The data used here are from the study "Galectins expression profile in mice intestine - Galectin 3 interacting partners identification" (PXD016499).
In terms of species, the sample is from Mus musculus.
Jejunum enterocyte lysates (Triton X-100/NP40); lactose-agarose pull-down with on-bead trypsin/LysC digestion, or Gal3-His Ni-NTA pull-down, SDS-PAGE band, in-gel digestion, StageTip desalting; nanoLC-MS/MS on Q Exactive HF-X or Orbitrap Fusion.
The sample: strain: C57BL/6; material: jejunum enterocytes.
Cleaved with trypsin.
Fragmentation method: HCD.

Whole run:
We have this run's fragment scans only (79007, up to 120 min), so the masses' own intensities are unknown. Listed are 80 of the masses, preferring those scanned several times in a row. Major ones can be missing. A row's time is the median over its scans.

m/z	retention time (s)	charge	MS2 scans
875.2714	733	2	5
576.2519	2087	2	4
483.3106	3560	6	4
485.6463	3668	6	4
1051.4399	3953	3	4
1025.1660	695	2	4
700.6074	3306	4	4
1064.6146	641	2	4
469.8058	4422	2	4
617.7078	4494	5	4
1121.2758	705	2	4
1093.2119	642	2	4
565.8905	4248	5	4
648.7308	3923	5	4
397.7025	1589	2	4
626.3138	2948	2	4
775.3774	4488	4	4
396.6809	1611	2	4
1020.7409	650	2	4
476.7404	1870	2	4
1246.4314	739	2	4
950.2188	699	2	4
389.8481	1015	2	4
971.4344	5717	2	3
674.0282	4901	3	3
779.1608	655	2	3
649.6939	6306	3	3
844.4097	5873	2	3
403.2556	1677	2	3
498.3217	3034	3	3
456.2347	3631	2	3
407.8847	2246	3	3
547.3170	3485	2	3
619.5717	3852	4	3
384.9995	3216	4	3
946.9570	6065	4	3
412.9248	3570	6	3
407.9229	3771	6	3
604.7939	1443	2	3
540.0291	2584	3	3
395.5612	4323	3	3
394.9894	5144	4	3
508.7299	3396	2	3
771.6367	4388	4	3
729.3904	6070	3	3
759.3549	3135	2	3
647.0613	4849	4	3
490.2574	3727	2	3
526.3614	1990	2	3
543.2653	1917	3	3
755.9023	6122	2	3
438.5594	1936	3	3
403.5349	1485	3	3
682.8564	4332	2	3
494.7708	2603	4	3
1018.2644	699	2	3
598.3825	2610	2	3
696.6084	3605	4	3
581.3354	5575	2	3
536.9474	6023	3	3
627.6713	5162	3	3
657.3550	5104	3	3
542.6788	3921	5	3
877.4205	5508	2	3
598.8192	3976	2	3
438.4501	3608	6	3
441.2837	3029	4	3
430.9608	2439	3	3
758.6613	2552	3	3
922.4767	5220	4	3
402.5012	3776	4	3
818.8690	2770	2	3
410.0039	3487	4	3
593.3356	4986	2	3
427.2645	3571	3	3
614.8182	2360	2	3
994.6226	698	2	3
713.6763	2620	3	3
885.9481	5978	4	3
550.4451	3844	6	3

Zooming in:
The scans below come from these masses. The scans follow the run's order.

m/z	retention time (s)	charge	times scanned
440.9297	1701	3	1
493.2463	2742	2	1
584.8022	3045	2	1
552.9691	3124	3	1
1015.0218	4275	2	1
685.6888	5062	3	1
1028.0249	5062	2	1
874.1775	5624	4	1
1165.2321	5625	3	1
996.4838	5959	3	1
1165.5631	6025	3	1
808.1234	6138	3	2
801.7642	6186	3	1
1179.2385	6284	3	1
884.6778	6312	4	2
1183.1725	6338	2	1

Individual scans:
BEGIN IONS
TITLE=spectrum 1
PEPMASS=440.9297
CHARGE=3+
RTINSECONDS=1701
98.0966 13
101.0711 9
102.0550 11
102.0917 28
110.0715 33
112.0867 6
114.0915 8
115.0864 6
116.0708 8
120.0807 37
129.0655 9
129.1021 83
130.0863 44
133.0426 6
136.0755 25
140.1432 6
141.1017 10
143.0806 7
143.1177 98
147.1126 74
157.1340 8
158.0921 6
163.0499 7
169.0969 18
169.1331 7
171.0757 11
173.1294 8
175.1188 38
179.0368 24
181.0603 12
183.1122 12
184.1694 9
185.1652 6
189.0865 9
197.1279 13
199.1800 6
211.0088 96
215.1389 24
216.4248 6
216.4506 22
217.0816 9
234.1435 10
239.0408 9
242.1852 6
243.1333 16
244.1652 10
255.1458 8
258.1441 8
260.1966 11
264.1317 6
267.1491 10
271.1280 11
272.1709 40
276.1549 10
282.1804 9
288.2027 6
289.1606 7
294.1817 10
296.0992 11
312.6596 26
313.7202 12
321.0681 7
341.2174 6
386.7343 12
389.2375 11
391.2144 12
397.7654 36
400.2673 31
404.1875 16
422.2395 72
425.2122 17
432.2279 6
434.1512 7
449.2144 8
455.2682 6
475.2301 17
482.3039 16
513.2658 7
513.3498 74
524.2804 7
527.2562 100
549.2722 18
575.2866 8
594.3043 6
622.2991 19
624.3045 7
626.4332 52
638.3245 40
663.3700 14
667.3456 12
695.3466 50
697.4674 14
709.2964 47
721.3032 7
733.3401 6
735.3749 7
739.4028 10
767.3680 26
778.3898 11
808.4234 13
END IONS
Match: RPGTDPALLKPR [very strong]
Peak annotations:
112.0867 imm R-NH3
158.0921 y1-NH3
175.1188 y1
255.1458 y2-NH3
264.1317 b5^2
272.1709 y2
282.1804 int PAL
312.6596 b6^2
313.7202 y5^2
397.7654 y7^2
400.2673 y3
513.3498 y4
527.2562 b5
624.3045 b6
626.4332 y5
695.3466 b7
697.4674 y6
808.4234 b8
Probable co-eluting peptide: IENVYSR (2+, m/z 440.73): b2 243.1333, y3 425.2122, y4 524.2804, y5 638.3245, y6 767.3680

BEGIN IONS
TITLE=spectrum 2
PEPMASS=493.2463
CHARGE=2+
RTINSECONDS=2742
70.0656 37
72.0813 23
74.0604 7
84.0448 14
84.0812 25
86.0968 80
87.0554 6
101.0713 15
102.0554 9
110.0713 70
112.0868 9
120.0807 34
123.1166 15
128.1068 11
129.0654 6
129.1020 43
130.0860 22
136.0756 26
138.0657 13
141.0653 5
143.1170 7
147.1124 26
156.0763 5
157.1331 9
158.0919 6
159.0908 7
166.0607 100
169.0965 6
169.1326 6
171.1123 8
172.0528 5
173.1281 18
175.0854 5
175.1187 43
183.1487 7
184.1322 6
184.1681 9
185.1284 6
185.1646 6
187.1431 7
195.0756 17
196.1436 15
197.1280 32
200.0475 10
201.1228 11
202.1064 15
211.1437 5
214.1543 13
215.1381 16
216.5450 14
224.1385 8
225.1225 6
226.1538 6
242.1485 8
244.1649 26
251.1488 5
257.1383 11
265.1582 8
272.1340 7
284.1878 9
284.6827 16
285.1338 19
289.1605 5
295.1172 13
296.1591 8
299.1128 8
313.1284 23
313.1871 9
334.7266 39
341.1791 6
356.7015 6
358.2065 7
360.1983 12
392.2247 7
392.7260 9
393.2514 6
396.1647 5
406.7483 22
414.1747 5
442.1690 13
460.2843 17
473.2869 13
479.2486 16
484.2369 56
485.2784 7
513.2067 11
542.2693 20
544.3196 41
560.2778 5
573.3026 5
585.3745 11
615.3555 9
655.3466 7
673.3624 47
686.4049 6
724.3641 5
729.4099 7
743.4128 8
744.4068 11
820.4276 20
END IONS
Match: [+27.9949]-HFEALANR [strong]
Peak annotations:
84.0448 imm E-H2O
86.0968 imm L/I
87.0554 imm N
102.0554 imm E
110.0713 imm H
112.0868 imm R-NH3
120.0807 imm F
138.0657 a1
157.1331 int AL-CO
158.0919 y1-NH3
166.0607 b1
175.1187 y1
185.1284 int AL
272.1340 y2-NH3
285.1338 a2
289.1605 y2
295.1172 b2-H2O
313.1284 b2
360.1983 y3
414.1747 a3
442.1690 b3
473.2869 y4
484.2369 p-H2O^2
513.2067 b4
544.3196 y5
655.3466 y6-H2O
673.3624 y6
820.4276 y7

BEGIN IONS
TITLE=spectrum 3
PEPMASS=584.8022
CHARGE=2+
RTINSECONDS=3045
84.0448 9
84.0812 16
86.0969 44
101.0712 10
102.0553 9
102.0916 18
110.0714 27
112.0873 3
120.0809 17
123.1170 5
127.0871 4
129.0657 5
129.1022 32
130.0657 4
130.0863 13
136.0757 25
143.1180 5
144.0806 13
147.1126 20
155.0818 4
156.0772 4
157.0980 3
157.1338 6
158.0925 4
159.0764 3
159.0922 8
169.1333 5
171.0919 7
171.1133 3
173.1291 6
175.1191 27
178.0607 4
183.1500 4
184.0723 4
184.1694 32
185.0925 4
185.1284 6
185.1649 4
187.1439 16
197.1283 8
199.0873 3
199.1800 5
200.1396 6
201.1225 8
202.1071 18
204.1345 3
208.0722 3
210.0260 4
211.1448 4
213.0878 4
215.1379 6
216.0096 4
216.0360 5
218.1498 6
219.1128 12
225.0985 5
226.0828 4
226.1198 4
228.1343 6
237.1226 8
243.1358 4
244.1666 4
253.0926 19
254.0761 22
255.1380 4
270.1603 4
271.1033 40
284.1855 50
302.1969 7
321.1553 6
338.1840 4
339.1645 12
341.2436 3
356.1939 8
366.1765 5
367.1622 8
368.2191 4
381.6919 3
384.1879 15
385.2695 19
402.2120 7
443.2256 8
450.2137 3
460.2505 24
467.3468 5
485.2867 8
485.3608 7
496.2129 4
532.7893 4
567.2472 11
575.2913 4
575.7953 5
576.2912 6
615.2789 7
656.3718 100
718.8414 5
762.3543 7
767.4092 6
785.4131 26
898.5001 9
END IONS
Match: [+42.0106]-NNLEPVPSTR [weak]
Peak annotations:
84.0448 imm E-H2O
86.0969 imm L/I
102.0553 imm E
112.0873 imm R-NH3
129.0657 a1
158.0925 y1-NH3
175.1191 y1
253.0926 b2-H2O
254.0761 b2-NH3
271.1033 b2
356.1939 a3
366.1765 b3-H2O
367.1622 b3-NH3
384.1879 b3
443.2256 y4-NH3
460.2505 y4
575.7953 p-H2O^2
576.2912 p-NH3^2
656.3718 y6
767.4092 y7-H2O
785.4131 y7
898.5001 y8

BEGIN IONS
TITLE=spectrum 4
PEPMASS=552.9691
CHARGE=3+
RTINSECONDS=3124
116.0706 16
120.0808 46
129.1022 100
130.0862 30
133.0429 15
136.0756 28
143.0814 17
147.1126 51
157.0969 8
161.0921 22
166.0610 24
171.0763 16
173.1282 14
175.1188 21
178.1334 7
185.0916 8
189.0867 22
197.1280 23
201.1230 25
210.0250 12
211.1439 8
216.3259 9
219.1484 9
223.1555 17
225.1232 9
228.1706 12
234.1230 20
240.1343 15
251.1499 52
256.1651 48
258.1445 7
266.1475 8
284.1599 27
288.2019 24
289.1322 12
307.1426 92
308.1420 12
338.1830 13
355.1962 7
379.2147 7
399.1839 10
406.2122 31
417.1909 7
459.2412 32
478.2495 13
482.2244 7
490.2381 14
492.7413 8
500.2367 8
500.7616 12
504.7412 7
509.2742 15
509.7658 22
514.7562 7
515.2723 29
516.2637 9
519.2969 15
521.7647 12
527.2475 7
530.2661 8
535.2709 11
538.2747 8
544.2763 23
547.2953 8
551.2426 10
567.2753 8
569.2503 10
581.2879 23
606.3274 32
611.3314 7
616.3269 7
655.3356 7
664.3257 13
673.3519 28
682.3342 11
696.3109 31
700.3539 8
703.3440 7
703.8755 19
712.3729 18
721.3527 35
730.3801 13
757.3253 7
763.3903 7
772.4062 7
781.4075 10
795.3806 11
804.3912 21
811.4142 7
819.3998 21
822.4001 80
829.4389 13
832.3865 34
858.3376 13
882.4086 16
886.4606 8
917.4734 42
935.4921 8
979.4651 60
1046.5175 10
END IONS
Match: LHSLVKPSVDFVC[+57.0215]R [very strong]
Peak annotations:
120.0808 imm F
133.0429 imm C(cam)
175.1188 y1
223.1555 a2
251.1499 b2
338.1830 b3
417.1909 y3-NH3
490.2381 y8^2
515.2723 y13^3
547.2953 p-NH3^3
581.2879 y4
696.3109 y5
703.8755 y12^2
772.4062 y13^2
795.3806 y6
882.4086 y7
979.4651 y8

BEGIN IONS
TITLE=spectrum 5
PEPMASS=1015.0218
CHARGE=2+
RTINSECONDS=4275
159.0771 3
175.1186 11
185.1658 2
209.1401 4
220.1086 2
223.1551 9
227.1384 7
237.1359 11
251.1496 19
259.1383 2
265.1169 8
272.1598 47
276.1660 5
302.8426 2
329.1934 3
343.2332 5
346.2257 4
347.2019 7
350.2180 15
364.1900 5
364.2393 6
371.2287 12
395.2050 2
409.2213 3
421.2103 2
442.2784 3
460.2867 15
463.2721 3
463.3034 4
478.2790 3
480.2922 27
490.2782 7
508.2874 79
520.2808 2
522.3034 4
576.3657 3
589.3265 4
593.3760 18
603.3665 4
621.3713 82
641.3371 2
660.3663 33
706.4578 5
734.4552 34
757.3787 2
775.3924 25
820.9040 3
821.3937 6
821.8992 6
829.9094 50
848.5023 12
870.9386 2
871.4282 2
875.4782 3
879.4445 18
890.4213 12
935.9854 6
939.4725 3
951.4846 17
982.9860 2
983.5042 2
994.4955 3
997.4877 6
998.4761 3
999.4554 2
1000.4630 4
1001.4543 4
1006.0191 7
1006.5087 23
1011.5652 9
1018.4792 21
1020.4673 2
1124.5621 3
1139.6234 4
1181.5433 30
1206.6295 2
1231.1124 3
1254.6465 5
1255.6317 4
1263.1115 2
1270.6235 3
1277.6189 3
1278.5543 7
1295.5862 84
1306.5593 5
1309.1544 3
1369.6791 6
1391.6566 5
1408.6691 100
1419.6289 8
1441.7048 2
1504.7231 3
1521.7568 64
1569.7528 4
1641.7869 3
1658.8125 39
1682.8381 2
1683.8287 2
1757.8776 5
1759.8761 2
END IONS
Match: SAIVHLINYQDDAELATR [very strong]
Peak annotations:
159.0771 b2
175.1186 y1
209.1401 int VH-CO
223.1551 int HL-CO
237.1359 int VH
251.1496 int HL
259.1383 y2-NH3
272.1598 b3
276.1660 y2
329.1934 y3-H2O
343.2332 a4
347.2019 y3
350.2180 int IVH
371.2287 b4
442.2784 y4-H2O
460.2867 y4
463.3034 int IVHL
478.2790 int HLIN
480.2922 a5
490.2782 b5-H2O
508.2874 b5
589.3265 y5
593.3760 a6
603.3665 b6-H2O
621.3713 b6
660.3663 y6
706.4578 a7
734.4552 b7
757.3787 y7-H2O
775.3924 y7
820.9040 y14-H2O^2
821.3937 y14-NH3^2
821.8992 y14-NH3^2 13C
829.9094 y14^2
848.5023 b8
870.9386 y15-NH3^2
879.4445 y15^2
890.4213 y8
935.9854 y16^2
1000.4630 y9-H2O
1001.4543 y9-NH3
1006.0191 p-H2O^2
1006.5087 p-NH3^2
1011.5652 b9
1018.4792 y9
1139.6234 b10
1181.5433 y10
1254.6465 b11
1278.5543 y11-NH3
1295.5862 y11
1369.6791 b12
1408.6691 y12
1504.7231 y13-NH3
1521.7568 y13
1569.7528 b14
1641.7869 y14-NH3
1658.8125 y14
1682.8381 b15
1683.8287 b15 13C
1757.8776 y15

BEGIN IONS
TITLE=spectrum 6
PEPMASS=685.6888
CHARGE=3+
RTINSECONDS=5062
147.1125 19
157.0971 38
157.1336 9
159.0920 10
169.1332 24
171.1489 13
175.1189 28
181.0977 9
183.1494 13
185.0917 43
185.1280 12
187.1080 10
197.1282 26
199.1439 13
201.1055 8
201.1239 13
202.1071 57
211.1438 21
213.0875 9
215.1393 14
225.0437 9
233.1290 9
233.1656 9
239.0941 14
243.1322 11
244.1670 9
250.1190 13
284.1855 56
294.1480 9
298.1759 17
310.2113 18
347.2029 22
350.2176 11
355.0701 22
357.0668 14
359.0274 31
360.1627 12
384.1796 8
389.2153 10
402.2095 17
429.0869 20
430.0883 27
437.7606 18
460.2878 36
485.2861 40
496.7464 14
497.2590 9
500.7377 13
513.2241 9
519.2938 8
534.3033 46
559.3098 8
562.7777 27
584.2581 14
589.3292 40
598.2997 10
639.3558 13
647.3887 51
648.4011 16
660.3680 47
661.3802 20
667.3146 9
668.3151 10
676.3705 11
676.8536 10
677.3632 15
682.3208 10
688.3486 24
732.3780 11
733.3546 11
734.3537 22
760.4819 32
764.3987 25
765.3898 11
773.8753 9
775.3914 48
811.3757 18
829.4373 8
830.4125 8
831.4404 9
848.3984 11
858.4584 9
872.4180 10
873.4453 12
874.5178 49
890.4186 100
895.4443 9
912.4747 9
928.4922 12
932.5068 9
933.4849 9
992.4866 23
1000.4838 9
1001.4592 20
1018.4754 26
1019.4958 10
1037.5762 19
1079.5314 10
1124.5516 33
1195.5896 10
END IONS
Compared with scan 5, the neutral mass is about 26.02 Da heavier. The peaks in common include that scan's y1, y3, y4, y5, y6, y7, y8 and y9. Shifted by that mass: that scan's b2 to 185.0917, b3 to 298.1759, b5 to 534.3033, b6 to 647.3887, b8 to 874.5178.
Match: [+26.0157]-SAIVHLINYQDDAELATR [moderate]
Peak annotations:
157.0971 a2
175.1189 y1
185.0917 b2
298.1759 b3
347.2029 y3
350.2176 int IVH
437.7606 b8^2
460.2878 y4
500.7377 y9-H2O^2
519.2938 b9^2
534.3033 b5
589.3292 y5
647.3887 b6
660.3680 y6
775.3914 y7
872.4180 y8-H2O
874.5178 b8
890.4186 y8
1001.4592 y9-NH3
1018.4754 y9
1037.5762 b9

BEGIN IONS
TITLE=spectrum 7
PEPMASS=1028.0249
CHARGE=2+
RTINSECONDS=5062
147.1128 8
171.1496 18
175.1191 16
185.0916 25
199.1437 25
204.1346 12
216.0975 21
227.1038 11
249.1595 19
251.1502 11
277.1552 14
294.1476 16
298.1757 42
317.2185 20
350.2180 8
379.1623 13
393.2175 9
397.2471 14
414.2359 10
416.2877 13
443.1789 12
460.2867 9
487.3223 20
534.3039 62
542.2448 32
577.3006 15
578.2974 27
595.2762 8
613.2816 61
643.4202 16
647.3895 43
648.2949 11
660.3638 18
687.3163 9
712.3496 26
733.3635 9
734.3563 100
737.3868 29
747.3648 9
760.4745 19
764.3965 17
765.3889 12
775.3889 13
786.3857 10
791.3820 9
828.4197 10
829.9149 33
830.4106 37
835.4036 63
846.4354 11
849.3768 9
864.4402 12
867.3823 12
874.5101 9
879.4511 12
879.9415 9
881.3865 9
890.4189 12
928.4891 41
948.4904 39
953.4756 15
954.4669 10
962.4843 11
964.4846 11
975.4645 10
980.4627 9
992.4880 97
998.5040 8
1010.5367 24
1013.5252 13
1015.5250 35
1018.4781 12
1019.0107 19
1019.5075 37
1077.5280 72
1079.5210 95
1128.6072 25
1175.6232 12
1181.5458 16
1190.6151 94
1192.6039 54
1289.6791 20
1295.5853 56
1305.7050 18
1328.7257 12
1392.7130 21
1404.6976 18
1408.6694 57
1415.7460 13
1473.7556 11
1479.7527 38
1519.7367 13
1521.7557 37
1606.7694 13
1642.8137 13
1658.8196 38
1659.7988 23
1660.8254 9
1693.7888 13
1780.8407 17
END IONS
Against scan 5, the neutral mass is about 26.01 Da heavier. The peaks in common include that scan's y9, y10, y11, y12, y13, y14, y14^2 and y15^2. Shifted by that mass: scan 5's b5 to 534.3039, b6 to 647.3895, b7 to 760.4745, b8 to 874.5101.
Match: [+26.0157]-SAIVHLINYQDDAELATR [moderate]
Peak annotations:
175.1191 y1
185.0916 b2
298.1757 b3
350.2180 int IVH
397.2471 b4
460.2867 y4
534.3039 b5
647.3895 b6
648.2949 y11^2
660.3638 y6
760.4745 b7
775.3889 y7
829.9149 y14^2
830.4106 y14^2 13C
874.5101 b8
879.4511 y15^2
890.4189 y8
1018.4781 y9
1019.0107 p-H2O^2
1019.5075 p-NH3^2
1181.5458 y10
1295.5853 y11
1408.6694 y12
1521.7557 y13
1658.8196 y14

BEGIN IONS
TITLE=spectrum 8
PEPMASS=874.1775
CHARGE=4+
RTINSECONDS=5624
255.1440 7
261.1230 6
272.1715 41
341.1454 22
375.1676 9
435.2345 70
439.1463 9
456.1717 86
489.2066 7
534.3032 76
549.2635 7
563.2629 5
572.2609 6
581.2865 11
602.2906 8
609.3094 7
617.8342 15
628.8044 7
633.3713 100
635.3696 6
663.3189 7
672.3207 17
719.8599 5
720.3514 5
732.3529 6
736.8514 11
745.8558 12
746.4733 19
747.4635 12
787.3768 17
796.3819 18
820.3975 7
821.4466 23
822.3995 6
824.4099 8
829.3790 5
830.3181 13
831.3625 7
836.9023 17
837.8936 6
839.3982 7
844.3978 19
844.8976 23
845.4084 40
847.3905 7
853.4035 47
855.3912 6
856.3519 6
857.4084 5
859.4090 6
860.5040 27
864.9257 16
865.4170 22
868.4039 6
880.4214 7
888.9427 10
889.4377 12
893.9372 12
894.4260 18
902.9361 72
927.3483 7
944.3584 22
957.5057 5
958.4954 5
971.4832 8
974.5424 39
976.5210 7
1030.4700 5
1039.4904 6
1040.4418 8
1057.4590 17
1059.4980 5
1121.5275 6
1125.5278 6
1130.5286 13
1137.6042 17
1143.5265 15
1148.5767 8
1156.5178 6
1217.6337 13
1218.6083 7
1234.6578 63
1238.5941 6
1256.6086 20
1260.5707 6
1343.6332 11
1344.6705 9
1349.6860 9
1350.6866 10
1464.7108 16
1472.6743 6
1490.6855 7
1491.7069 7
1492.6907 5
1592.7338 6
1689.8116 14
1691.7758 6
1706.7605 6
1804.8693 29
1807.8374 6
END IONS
Match: LGC[+57.0215]HLKDFGDLSFTNVPQDDPYNNLVVYPR [very strong]
Peak annotations:
255.1440 y2-NH3
261.1230 int PY
272.1715 y2
341.1454 int PQD
375.1676 int PYN
435.2345 y3
456.1717 int PQDD
489.2066 int PYNN
534.3032 y4
563.2629 b10-H2O^2
572.2609 b10^2
581.2865 b5
602.2906 b16^3
617.8342 y10^2
628.8044 b11^2
633.3713 y5
663.3189 b12-H2O^2
672.3207 b12^2
736.8514 b13-H2O^2
745.8558 b13^2
787.3768 b14-H2O^2
796.3819 b14^2
824.4099 b7
836.9023 y14-NH3^2
844.3978 b15-H2O^2
844.8976 b15-NH3^2
845.4084 y14^2
853.4035 b15^2
860.5040 y7
893.9372 b16-H2O^2
894.4260 b16-NH3^2
902.9361 b16^2
957.5057 y8-NH3
971.4832 b8
974.5424 y8
1121.5275 b20-H2O^2
1130.5286 b20^2
1137.6042 y9
1143.5265 b10
1217.6337 y10-NH3
1234.6578 y10
1238.5941 b11-H2O
1256.6086 b11
1260.5707 b22^2
1343.6332 b12
1349.6860 y11
1350.6866 y11 13C
1464.7108 y12
1689.8116 y14
1804.8693 b16

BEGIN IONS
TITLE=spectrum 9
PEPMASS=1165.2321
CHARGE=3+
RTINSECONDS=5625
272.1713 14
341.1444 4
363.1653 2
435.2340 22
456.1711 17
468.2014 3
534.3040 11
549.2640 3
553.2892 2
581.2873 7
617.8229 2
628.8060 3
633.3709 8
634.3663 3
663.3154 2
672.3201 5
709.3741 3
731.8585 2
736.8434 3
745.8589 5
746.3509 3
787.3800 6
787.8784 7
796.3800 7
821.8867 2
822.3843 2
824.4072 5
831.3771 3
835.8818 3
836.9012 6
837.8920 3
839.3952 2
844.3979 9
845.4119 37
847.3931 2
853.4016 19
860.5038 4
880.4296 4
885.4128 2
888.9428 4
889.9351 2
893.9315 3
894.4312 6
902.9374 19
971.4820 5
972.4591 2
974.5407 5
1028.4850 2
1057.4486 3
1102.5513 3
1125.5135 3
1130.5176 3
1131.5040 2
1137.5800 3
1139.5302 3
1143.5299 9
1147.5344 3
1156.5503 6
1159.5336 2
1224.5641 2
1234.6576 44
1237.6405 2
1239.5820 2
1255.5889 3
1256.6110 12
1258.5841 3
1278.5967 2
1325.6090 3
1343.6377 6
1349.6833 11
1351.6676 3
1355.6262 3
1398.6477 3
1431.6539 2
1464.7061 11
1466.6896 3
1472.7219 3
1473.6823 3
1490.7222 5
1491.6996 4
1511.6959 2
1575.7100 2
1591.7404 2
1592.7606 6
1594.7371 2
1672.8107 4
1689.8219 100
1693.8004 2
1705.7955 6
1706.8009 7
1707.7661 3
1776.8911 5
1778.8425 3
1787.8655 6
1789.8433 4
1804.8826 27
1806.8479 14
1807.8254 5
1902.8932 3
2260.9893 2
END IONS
The same neutral mass as scan 8, in a different charge state and at about the same time. The peaks in common include that scan's y7, y8, y10, y10^2, y11, y12, y14 and y14^2.
Match: LGC[+57.0215]HLKDFGDLSFTNVPQDDPYNNLVVYPR [very strong]
Peak annotations:
272.1713 y2
341.1444 int PQD
363.1653 int FTN
435.2340 y3
456.1711 int PQDD
468.2014 b4
534.3040 y4
553.2892 a5
581.2873 b5
617.8229 y10^2
628.8060 b11^2
633.3709 y5
663.3154 b12-H2O^2
672.3201 b12^2
709.3741 b6
736.8434 b13-H2O^2
745.8589 b13^2
787.3800 b14-H2O^2
787.8784 b14-NH3^2
796.3800 b14^2
824.4072 b7
836.9012 y14-NH3^2
844.3979 b15-H2O^2
845.4119 y14^2
853.4016 b15^2
860.5038 y7
893.9315 b16-H2O^2
894.4312 b16-NH3^2
902.9374 b16^2
971.4820 b8
974.5407 y8
1028.4850 b9
1125.5135 b10-H2O
1130.5176 b20^2
1143.5299 b10
1234.6576 y10
1239.5820 b11-NH3
1256.6110 b11
1343.6377 b12
1349.6833 y11
1464.7061 y12
1473.6823 b13-NH3
1490.7222 b13
1591.7404 b14
1592.7606 y13
1672.8107 y14-NH3
1689.8219 y14
1705.7955 b15
1706.8009 b15 13C
1804.8826 b16

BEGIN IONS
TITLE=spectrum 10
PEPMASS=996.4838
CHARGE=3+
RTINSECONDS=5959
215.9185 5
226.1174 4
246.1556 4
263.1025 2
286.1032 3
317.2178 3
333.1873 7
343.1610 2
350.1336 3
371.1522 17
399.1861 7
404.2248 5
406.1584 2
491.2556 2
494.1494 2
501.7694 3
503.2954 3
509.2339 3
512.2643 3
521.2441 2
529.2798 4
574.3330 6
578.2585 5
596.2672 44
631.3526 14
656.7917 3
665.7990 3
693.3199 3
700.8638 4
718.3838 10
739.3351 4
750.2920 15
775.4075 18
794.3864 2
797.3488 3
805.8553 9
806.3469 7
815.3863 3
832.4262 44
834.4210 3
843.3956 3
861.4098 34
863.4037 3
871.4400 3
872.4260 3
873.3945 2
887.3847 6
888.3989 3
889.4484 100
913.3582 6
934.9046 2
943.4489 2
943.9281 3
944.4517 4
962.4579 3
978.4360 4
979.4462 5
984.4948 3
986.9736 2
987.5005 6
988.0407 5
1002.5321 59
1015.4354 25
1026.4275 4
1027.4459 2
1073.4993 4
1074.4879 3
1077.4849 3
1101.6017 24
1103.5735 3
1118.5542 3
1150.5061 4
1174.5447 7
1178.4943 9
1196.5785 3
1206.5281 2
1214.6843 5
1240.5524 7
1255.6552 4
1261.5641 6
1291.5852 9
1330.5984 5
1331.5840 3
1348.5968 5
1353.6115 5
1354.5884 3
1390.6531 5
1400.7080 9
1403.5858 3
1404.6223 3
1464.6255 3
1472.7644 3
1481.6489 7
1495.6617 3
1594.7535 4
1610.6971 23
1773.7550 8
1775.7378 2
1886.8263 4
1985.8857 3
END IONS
Match: SPGEPQPPAPDTSSFDYLVIGGGSGGLASAR [strong]
Peak annotations:
226.1174 int PQ
246.1556 y2
263.1025 int FD
333.1873 y3
343.1610 a4
350.1336 int SFD
371.1522 b4
404.2248 y4
501.7694 y12^2
509.2339 int PGEPQ
574.3330 y6
578.2585 b6-H2O
596.2672 b6
631.3526 y7
693.3199 b7
718.3838 y8
775.4075 y9
832.4262 y10
843.3956 b9-H2O
861.4098 b9
871.4400 y11-H2O
872.4260 y11-NH3
889.4484 y11
1002.5321 y12
1101.6017 y13
1174.5447 b12
1214.6843 y14
1261.5641 b13
1330.5984 b14-H2O
1331.5840 b14-NH3
1348.5968 b14
1495.6617 b15
1610.6971 b16
1773.7550 b17

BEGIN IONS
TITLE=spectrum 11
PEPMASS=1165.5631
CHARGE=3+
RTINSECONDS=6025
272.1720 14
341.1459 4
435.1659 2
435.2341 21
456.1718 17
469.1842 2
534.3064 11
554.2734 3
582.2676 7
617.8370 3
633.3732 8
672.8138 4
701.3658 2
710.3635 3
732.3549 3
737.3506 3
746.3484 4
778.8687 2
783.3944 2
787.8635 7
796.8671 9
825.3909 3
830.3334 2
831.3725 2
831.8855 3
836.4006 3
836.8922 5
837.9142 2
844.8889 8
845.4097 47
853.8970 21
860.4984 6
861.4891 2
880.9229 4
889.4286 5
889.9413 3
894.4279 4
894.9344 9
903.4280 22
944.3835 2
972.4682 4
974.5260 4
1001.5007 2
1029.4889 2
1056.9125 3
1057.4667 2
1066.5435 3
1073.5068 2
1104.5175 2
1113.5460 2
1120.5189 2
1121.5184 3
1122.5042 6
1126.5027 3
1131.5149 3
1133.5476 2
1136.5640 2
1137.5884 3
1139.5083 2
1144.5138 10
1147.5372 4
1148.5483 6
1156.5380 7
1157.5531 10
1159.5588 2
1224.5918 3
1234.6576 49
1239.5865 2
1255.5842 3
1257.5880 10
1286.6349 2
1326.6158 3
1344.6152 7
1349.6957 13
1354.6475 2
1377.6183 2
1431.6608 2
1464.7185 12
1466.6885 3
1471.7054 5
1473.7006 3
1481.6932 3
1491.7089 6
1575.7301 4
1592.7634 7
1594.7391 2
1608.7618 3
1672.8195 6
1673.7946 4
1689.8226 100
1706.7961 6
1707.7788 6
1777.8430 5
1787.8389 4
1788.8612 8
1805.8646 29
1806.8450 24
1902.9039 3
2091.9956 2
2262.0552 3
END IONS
Match: none found

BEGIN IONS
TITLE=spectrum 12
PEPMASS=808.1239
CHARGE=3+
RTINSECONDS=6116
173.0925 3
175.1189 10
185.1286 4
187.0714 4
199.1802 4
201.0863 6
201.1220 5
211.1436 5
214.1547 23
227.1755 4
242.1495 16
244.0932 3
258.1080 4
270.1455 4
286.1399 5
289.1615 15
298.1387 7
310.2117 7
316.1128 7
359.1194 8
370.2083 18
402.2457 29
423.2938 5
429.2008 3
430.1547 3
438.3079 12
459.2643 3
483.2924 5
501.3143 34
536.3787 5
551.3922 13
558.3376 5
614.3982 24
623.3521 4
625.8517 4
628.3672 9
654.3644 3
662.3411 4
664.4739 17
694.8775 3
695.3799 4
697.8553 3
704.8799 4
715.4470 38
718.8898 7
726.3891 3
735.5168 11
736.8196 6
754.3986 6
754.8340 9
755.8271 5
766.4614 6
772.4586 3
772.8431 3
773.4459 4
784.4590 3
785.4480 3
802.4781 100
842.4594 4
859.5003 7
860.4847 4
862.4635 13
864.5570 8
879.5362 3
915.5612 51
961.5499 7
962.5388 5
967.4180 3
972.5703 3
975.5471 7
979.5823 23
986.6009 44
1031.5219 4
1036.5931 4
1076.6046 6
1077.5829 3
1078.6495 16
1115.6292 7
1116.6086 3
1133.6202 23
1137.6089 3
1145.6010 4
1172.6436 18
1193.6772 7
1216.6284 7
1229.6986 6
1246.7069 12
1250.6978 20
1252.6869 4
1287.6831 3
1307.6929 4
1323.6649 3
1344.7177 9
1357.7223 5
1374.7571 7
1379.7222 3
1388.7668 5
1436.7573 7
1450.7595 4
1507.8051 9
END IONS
Match: KPLVIIAEDVD[+57.0215]GEALSTLVLNR [weak] / KPLVIIAEDVDGE[+57.0215]ALSTLVLNR [very weak]
Peak annotations (first sequence):
173.0925 int AE-CO
175.1189 y1
185.1286 int IA
187.0714 int GE
199.1802 int II-CO
201.0863 int AE
201.1220 int LS
211.1436 b4-NH3^2
227.1755 int II
258.1080 int GEA
289.1615 y2
310.2117 int PLV
316.1128 int AED
359.1194 int D[+57.0215]GE
402.2457 y3
423.2938 int PLVI
429.2008 int IAED
430.1547 int D[+57.0215]GEA
438.3079 b4
501.3143 y4
536.3787 int PLVII
551.3922 b5
614.3982 y5
625.8517 b11^2
654.3644 b12^2
664.4739 b6
695.3799 y19^3
715.4470 y6
718.8898 b13^2
735.5168 b7
754.3986 b14^2
785.4480 y7-NH3
802.4781 y7
864.5570 b8
915.5612 y8
979.5823 b9
986.6009 y9
1078.6495 b10
1250.6978 b11
1344.7177 y12
1436.7573 b13
1507.8051 b14

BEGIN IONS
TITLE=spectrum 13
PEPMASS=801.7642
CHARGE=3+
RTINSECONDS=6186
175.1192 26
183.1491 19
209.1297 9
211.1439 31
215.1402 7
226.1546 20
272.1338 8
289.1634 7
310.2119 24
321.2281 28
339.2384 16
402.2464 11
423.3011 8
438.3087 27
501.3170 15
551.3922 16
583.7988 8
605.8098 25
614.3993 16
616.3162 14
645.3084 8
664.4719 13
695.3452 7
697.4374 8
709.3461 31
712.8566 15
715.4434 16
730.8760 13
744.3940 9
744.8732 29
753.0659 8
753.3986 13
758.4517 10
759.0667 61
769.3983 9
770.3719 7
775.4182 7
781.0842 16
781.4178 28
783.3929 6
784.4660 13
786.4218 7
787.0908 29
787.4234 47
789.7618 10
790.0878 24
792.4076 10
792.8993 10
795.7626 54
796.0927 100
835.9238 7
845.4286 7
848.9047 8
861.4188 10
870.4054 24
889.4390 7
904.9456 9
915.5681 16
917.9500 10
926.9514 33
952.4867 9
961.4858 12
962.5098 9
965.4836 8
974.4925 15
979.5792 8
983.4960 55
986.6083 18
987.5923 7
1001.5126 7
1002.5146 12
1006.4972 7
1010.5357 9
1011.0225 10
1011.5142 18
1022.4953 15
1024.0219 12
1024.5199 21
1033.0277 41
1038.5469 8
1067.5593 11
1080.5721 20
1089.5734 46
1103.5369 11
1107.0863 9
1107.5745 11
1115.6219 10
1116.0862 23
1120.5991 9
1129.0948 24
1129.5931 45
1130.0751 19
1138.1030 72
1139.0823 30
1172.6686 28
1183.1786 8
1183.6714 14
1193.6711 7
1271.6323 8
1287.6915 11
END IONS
Match: none found

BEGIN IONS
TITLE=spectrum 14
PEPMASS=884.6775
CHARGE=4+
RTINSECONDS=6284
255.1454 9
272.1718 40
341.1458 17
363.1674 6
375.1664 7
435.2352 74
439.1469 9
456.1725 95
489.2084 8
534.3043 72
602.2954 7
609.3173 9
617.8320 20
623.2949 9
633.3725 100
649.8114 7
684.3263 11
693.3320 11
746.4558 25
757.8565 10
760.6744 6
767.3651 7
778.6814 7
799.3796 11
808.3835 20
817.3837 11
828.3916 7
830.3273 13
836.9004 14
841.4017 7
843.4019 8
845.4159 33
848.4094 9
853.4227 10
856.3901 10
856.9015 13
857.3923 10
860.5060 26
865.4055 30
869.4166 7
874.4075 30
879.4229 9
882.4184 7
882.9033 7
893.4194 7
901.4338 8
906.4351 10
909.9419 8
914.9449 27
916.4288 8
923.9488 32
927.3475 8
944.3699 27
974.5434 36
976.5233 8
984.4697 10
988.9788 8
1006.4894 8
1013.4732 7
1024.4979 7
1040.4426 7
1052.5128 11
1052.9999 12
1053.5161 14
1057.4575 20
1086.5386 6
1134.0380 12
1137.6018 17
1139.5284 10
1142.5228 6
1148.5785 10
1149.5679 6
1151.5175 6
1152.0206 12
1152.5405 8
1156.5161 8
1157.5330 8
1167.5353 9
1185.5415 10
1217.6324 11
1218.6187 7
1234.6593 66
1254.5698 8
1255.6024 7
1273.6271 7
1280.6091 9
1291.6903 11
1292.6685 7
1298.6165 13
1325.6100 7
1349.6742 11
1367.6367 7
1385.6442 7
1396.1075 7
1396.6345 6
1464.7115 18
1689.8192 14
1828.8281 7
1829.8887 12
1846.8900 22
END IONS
Compared with scan 8, the neutral mass is about 42.00 Da heavier. Recurring here: that scan's y8, y9, y10, y10^2, y11, y12, y14 and y14^2. Moved by the same mass, divided by the ion's charge: scan 8's b5 to 623.2949, b8 to 1013.4732, b10 to 1185.5415, b11 to 1298.6165, b11^2 to 649.8114.
Match: [+42.0106]-LGC[+57.0215]HLKDFGDLSFTNVPQDDPYNNLVVYPR [weak]
Peak annotations:
255.1454 y2-NH3
272.1718 y2
341.1458 int PQD
363.1674 int FTN
375.1664 int PYN
435.2352 y3
456.1725 int PQDD
489.2084 int PYNN
534.3043 y4
602.2954 int PYNNL
609.3173 y10-NH3^2
617.8320 y10^2
623.2949 b5
633.3725 y5
649.8114 b11^2
684.3263 b12-H2O^2
693.3320 b12^2
746.4558 y6
757.8565 b13-H2O^2
808.3835 b14-H2O^2
817.3837 b14^2
836.9004 y14-NH3^2
845.4159 y14^2
848.4094 b7-H2O
860.5060 y7
865.4055 b15-H2O^2
874.4075 b15^2
914.9449 b16-H2O^2
923.9488 b16^2
974.5434 y8
1013.4732 b8
1052.5128 b9-H2O
1137.6018 y9
1142.5228 b20-H2O^2
1151.5175 b20^2
1152.0206 b20^2 13C
1157.5330 a10
1167.5353 b10-H2O
1185.5415 b10
1217.6324 y10-NH3
1234.6593 y10
1280.6091 b11-H2O
1298.6165 b11
1349.6742 y11
1367.6367 b12-H2O
1385.6442 b12
1464.7115 y12
1689.8192 y14
1846.8900 b16

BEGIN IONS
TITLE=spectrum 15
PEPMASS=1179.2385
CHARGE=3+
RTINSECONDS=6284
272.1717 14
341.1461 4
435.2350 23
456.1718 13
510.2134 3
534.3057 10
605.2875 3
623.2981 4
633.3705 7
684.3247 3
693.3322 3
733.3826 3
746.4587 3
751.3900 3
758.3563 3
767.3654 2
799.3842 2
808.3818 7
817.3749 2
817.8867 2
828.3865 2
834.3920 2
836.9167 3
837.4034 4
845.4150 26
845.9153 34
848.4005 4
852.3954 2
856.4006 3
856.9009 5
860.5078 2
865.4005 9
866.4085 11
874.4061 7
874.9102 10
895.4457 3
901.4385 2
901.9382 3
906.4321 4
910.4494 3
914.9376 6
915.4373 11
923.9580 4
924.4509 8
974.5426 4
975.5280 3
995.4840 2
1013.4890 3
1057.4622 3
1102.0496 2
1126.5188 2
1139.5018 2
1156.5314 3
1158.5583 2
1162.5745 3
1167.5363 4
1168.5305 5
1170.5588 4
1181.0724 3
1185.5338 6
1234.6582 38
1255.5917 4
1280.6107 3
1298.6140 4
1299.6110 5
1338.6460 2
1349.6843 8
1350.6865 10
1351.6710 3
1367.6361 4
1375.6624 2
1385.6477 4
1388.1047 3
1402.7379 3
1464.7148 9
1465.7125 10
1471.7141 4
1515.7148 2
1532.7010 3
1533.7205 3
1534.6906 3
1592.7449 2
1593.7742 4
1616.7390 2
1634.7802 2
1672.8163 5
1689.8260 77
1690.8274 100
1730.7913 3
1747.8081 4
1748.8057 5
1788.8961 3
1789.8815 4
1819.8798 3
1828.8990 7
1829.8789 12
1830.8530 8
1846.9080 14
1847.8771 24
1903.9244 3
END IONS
Relative to scan 8, the neutral mass is about 42.01 Da heavier. Shared peaks include scan 8's y5, y7, y8, y10, y11, y12, y14 and y14^2. Shifted by that mass: that scan's b5 to 623.2981, b7 to 866.4085, b8 to 1013.4890, b10 to 1185.5338, b11 to 1298.6140.
Match: [+42.0106]-LGC[+57.0215]HLKDFGDLSFTNVPQDDPYNNLVVYPR [strong]
Peak annotations:
272.1717 y2
341.1461 int PQD
435.2350 y3
456.1718 int PQDD
510.2134 b4
534.3057 y4
605.2875 b5-H2O
623.2981 b5
633.3705 y5
684.3247 b12-H2O^2
693.3322 b12^2
733.3826 b6-H2O
746.4587 y6
751.3900 b6
758.3563 b13-NH3^2
808.3818 b14-H2O^2
817.3749 b14^2
845.4150 y14^2
845.9153 y14^2 13C
848.4005 b7-H2O
860.5078 y7
865.4005 b15-H2O^2
866.4085 b7
874.4061 b15^2
874.9102 b15^2 13C
914.9376 b16-H2O^2
915.4373 b16-NH3^2
923.9580 b16^2
974.5426 y8
995.4840 b8-H2O
1013.4890 b8
1167.5363 b10-H2O
1168.5305 b10-H2O 13C
1185.5338 b10
1234.6582 y10
1280.6107 b11-H2O
1298.6140 b11
1299.6110 b11 13C
1349.6843 y11
1350.6865 y11 13C
1367.6361 b12-H2O
1385.6477 b12
1464.7148 y12
1465.7125 y12 13C
1515.7148 b13-NH3
1532.7010 b13
1592.7449 y13
1616.7390 b14-NH3
1672.8163 y14-NH3
1689.8260 y14
1690.8274 y29^2
1730.7913 b15-NH3
1747.8081 b15
1748.8057 b15 13C
1788.8961 y15
1829.8789 b16-NH3
1846.9080 b16

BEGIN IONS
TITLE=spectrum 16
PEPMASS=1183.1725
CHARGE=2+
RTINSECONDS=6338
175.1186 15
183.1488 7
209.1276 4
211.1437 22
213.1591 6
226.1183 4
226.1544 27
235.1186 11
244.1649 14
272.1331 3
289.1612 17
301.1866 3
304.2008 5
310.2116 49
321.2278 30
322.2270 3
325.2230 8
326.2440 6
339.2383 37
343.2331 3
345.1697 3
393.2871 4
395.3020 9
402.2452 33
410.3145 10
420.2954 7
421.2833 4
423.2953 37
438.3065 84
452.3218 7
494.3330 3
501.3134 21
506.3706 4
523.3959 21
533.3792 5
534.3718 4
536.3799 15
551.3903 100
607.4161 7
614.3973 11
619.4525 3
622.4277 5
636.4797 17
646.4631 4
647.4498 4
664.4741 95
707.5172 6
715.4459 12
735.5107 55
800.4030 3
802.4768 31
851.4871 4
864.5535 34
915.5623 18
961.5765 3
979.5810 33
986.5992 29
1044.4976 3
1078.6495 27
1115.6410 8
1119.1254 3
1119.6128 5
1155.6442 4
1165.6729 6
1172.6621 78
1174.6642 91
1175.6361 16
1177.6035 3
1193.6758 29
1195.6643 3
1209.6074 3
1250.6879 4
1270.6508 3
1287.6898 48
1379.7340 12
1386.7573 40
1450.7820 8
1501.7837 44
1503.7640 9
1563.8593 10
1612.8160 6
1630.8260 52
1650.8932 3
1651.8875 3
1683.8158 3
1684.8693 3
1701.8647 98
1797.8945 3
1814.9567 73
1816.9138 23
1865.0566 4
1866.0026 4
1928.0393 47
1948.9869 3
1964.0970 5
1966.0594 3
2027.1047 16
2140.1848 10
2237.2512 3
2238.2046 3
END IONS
Match: KPLVIIAEDVDGEALSTLVLNR [very strong]
Peak annotations:
175.1186 y1
183.1488 int PL-CO
209.1276 b2-NH3
211.1437 int PL
213.1591 int LV
226.1544 b2
272.1331 y2-NH3
289.1612 y2
310.2116 int PLV
321.2278 b3-H2O
326.2440 int LVI
339.2383 b3
402.2452 y3
410.3145 a4
420.2954 b4-H2O
421.2833 b4-NH3
423.2953 int PLVI
438.3065 b4
501.3134 y4
523.3959 a5
533.3792 b5-H2O
536.3799 int PLVII
551.3903 b5
607.4161 int PLVIIA
614.3973 y5
636.4797 a6
646.4631 b6-H2O
647.4498 b6-NH3
664.4741 b6
707.5172 a7
715.4459 y6
735.5107 b7
802.4768 y7
864.5535 b8
915.5623 y8
961.5765 b9-H2O
979.5810 b9
986.5992 y9
1078.6495 b10
1115.6410 y10
1119.1254 y21^2
1155.6442 y11-NH3
1172.6621 y11
1174.6642 p-NH3^2
1193.6758 b11
1250.6879 b12
1270.6508 y12-NH3
1287.6898 y12
1379.7340 b13
1386.7573 y13
1450.7820 b14
1501.7837 y14
1563.8593 b15
1612.8160 y15-H2O
1630.8260 y15
1650.8932 b16
1651.8875 b16 13C
1701.8647 y16
1814.9567 y17
1928.0393 y18
1964.0970 b19
2027.1047 y19
2140.1848 y20
2237.2512 y21

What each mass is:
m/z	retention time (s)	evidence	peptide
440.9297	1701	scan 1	RPGTDPALLKPR
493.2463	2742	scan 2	[+27.9949]-HFEALANR
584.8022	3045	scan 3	[+42.0106]-NNLEPVPSTR (only a guess)
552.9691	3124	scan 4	LHSLVKPSVDFVC[+57.0215]R
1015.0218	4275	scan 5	SAIVHLINYQDDAELATR
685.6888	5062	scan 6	[+26.0157]-SAIVHLINYQDDAELATR (uncertain)
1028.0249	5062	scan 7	[+26.0157]-SAIVHLINYQDDAELATR (uncertain)
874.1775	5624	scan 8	LGC[+57.0215]HLKDFGDLSFTNVPQDDPYNNLVVYPR
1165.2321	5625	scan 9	LGC[+57.0215]HLKDFGDLSFTNVPQDDPYNNLVVYPR
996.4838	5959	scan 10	SPGEPQPPAPDTSSFDYLVIGGGSGGLASAR
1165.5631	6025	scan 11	unknown
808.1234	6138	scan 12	KPLVIIAEDVD[+57.0215]GEALSTLVLNR (only a guess)
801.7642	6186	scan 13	unknown
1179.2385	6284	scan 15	[+42.0106]-LGC[+57.0215]HLKDFGDLSFTNVPQDDPYNNLVVYPR
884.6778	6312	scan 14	[+42.0106]-LGC[+57.0215]HLKDFGDLSFTNVPQDDPYNNLVVYPR (uncertain)
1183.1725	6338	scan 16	KPLVIIAEDVDGEALSTLVLNR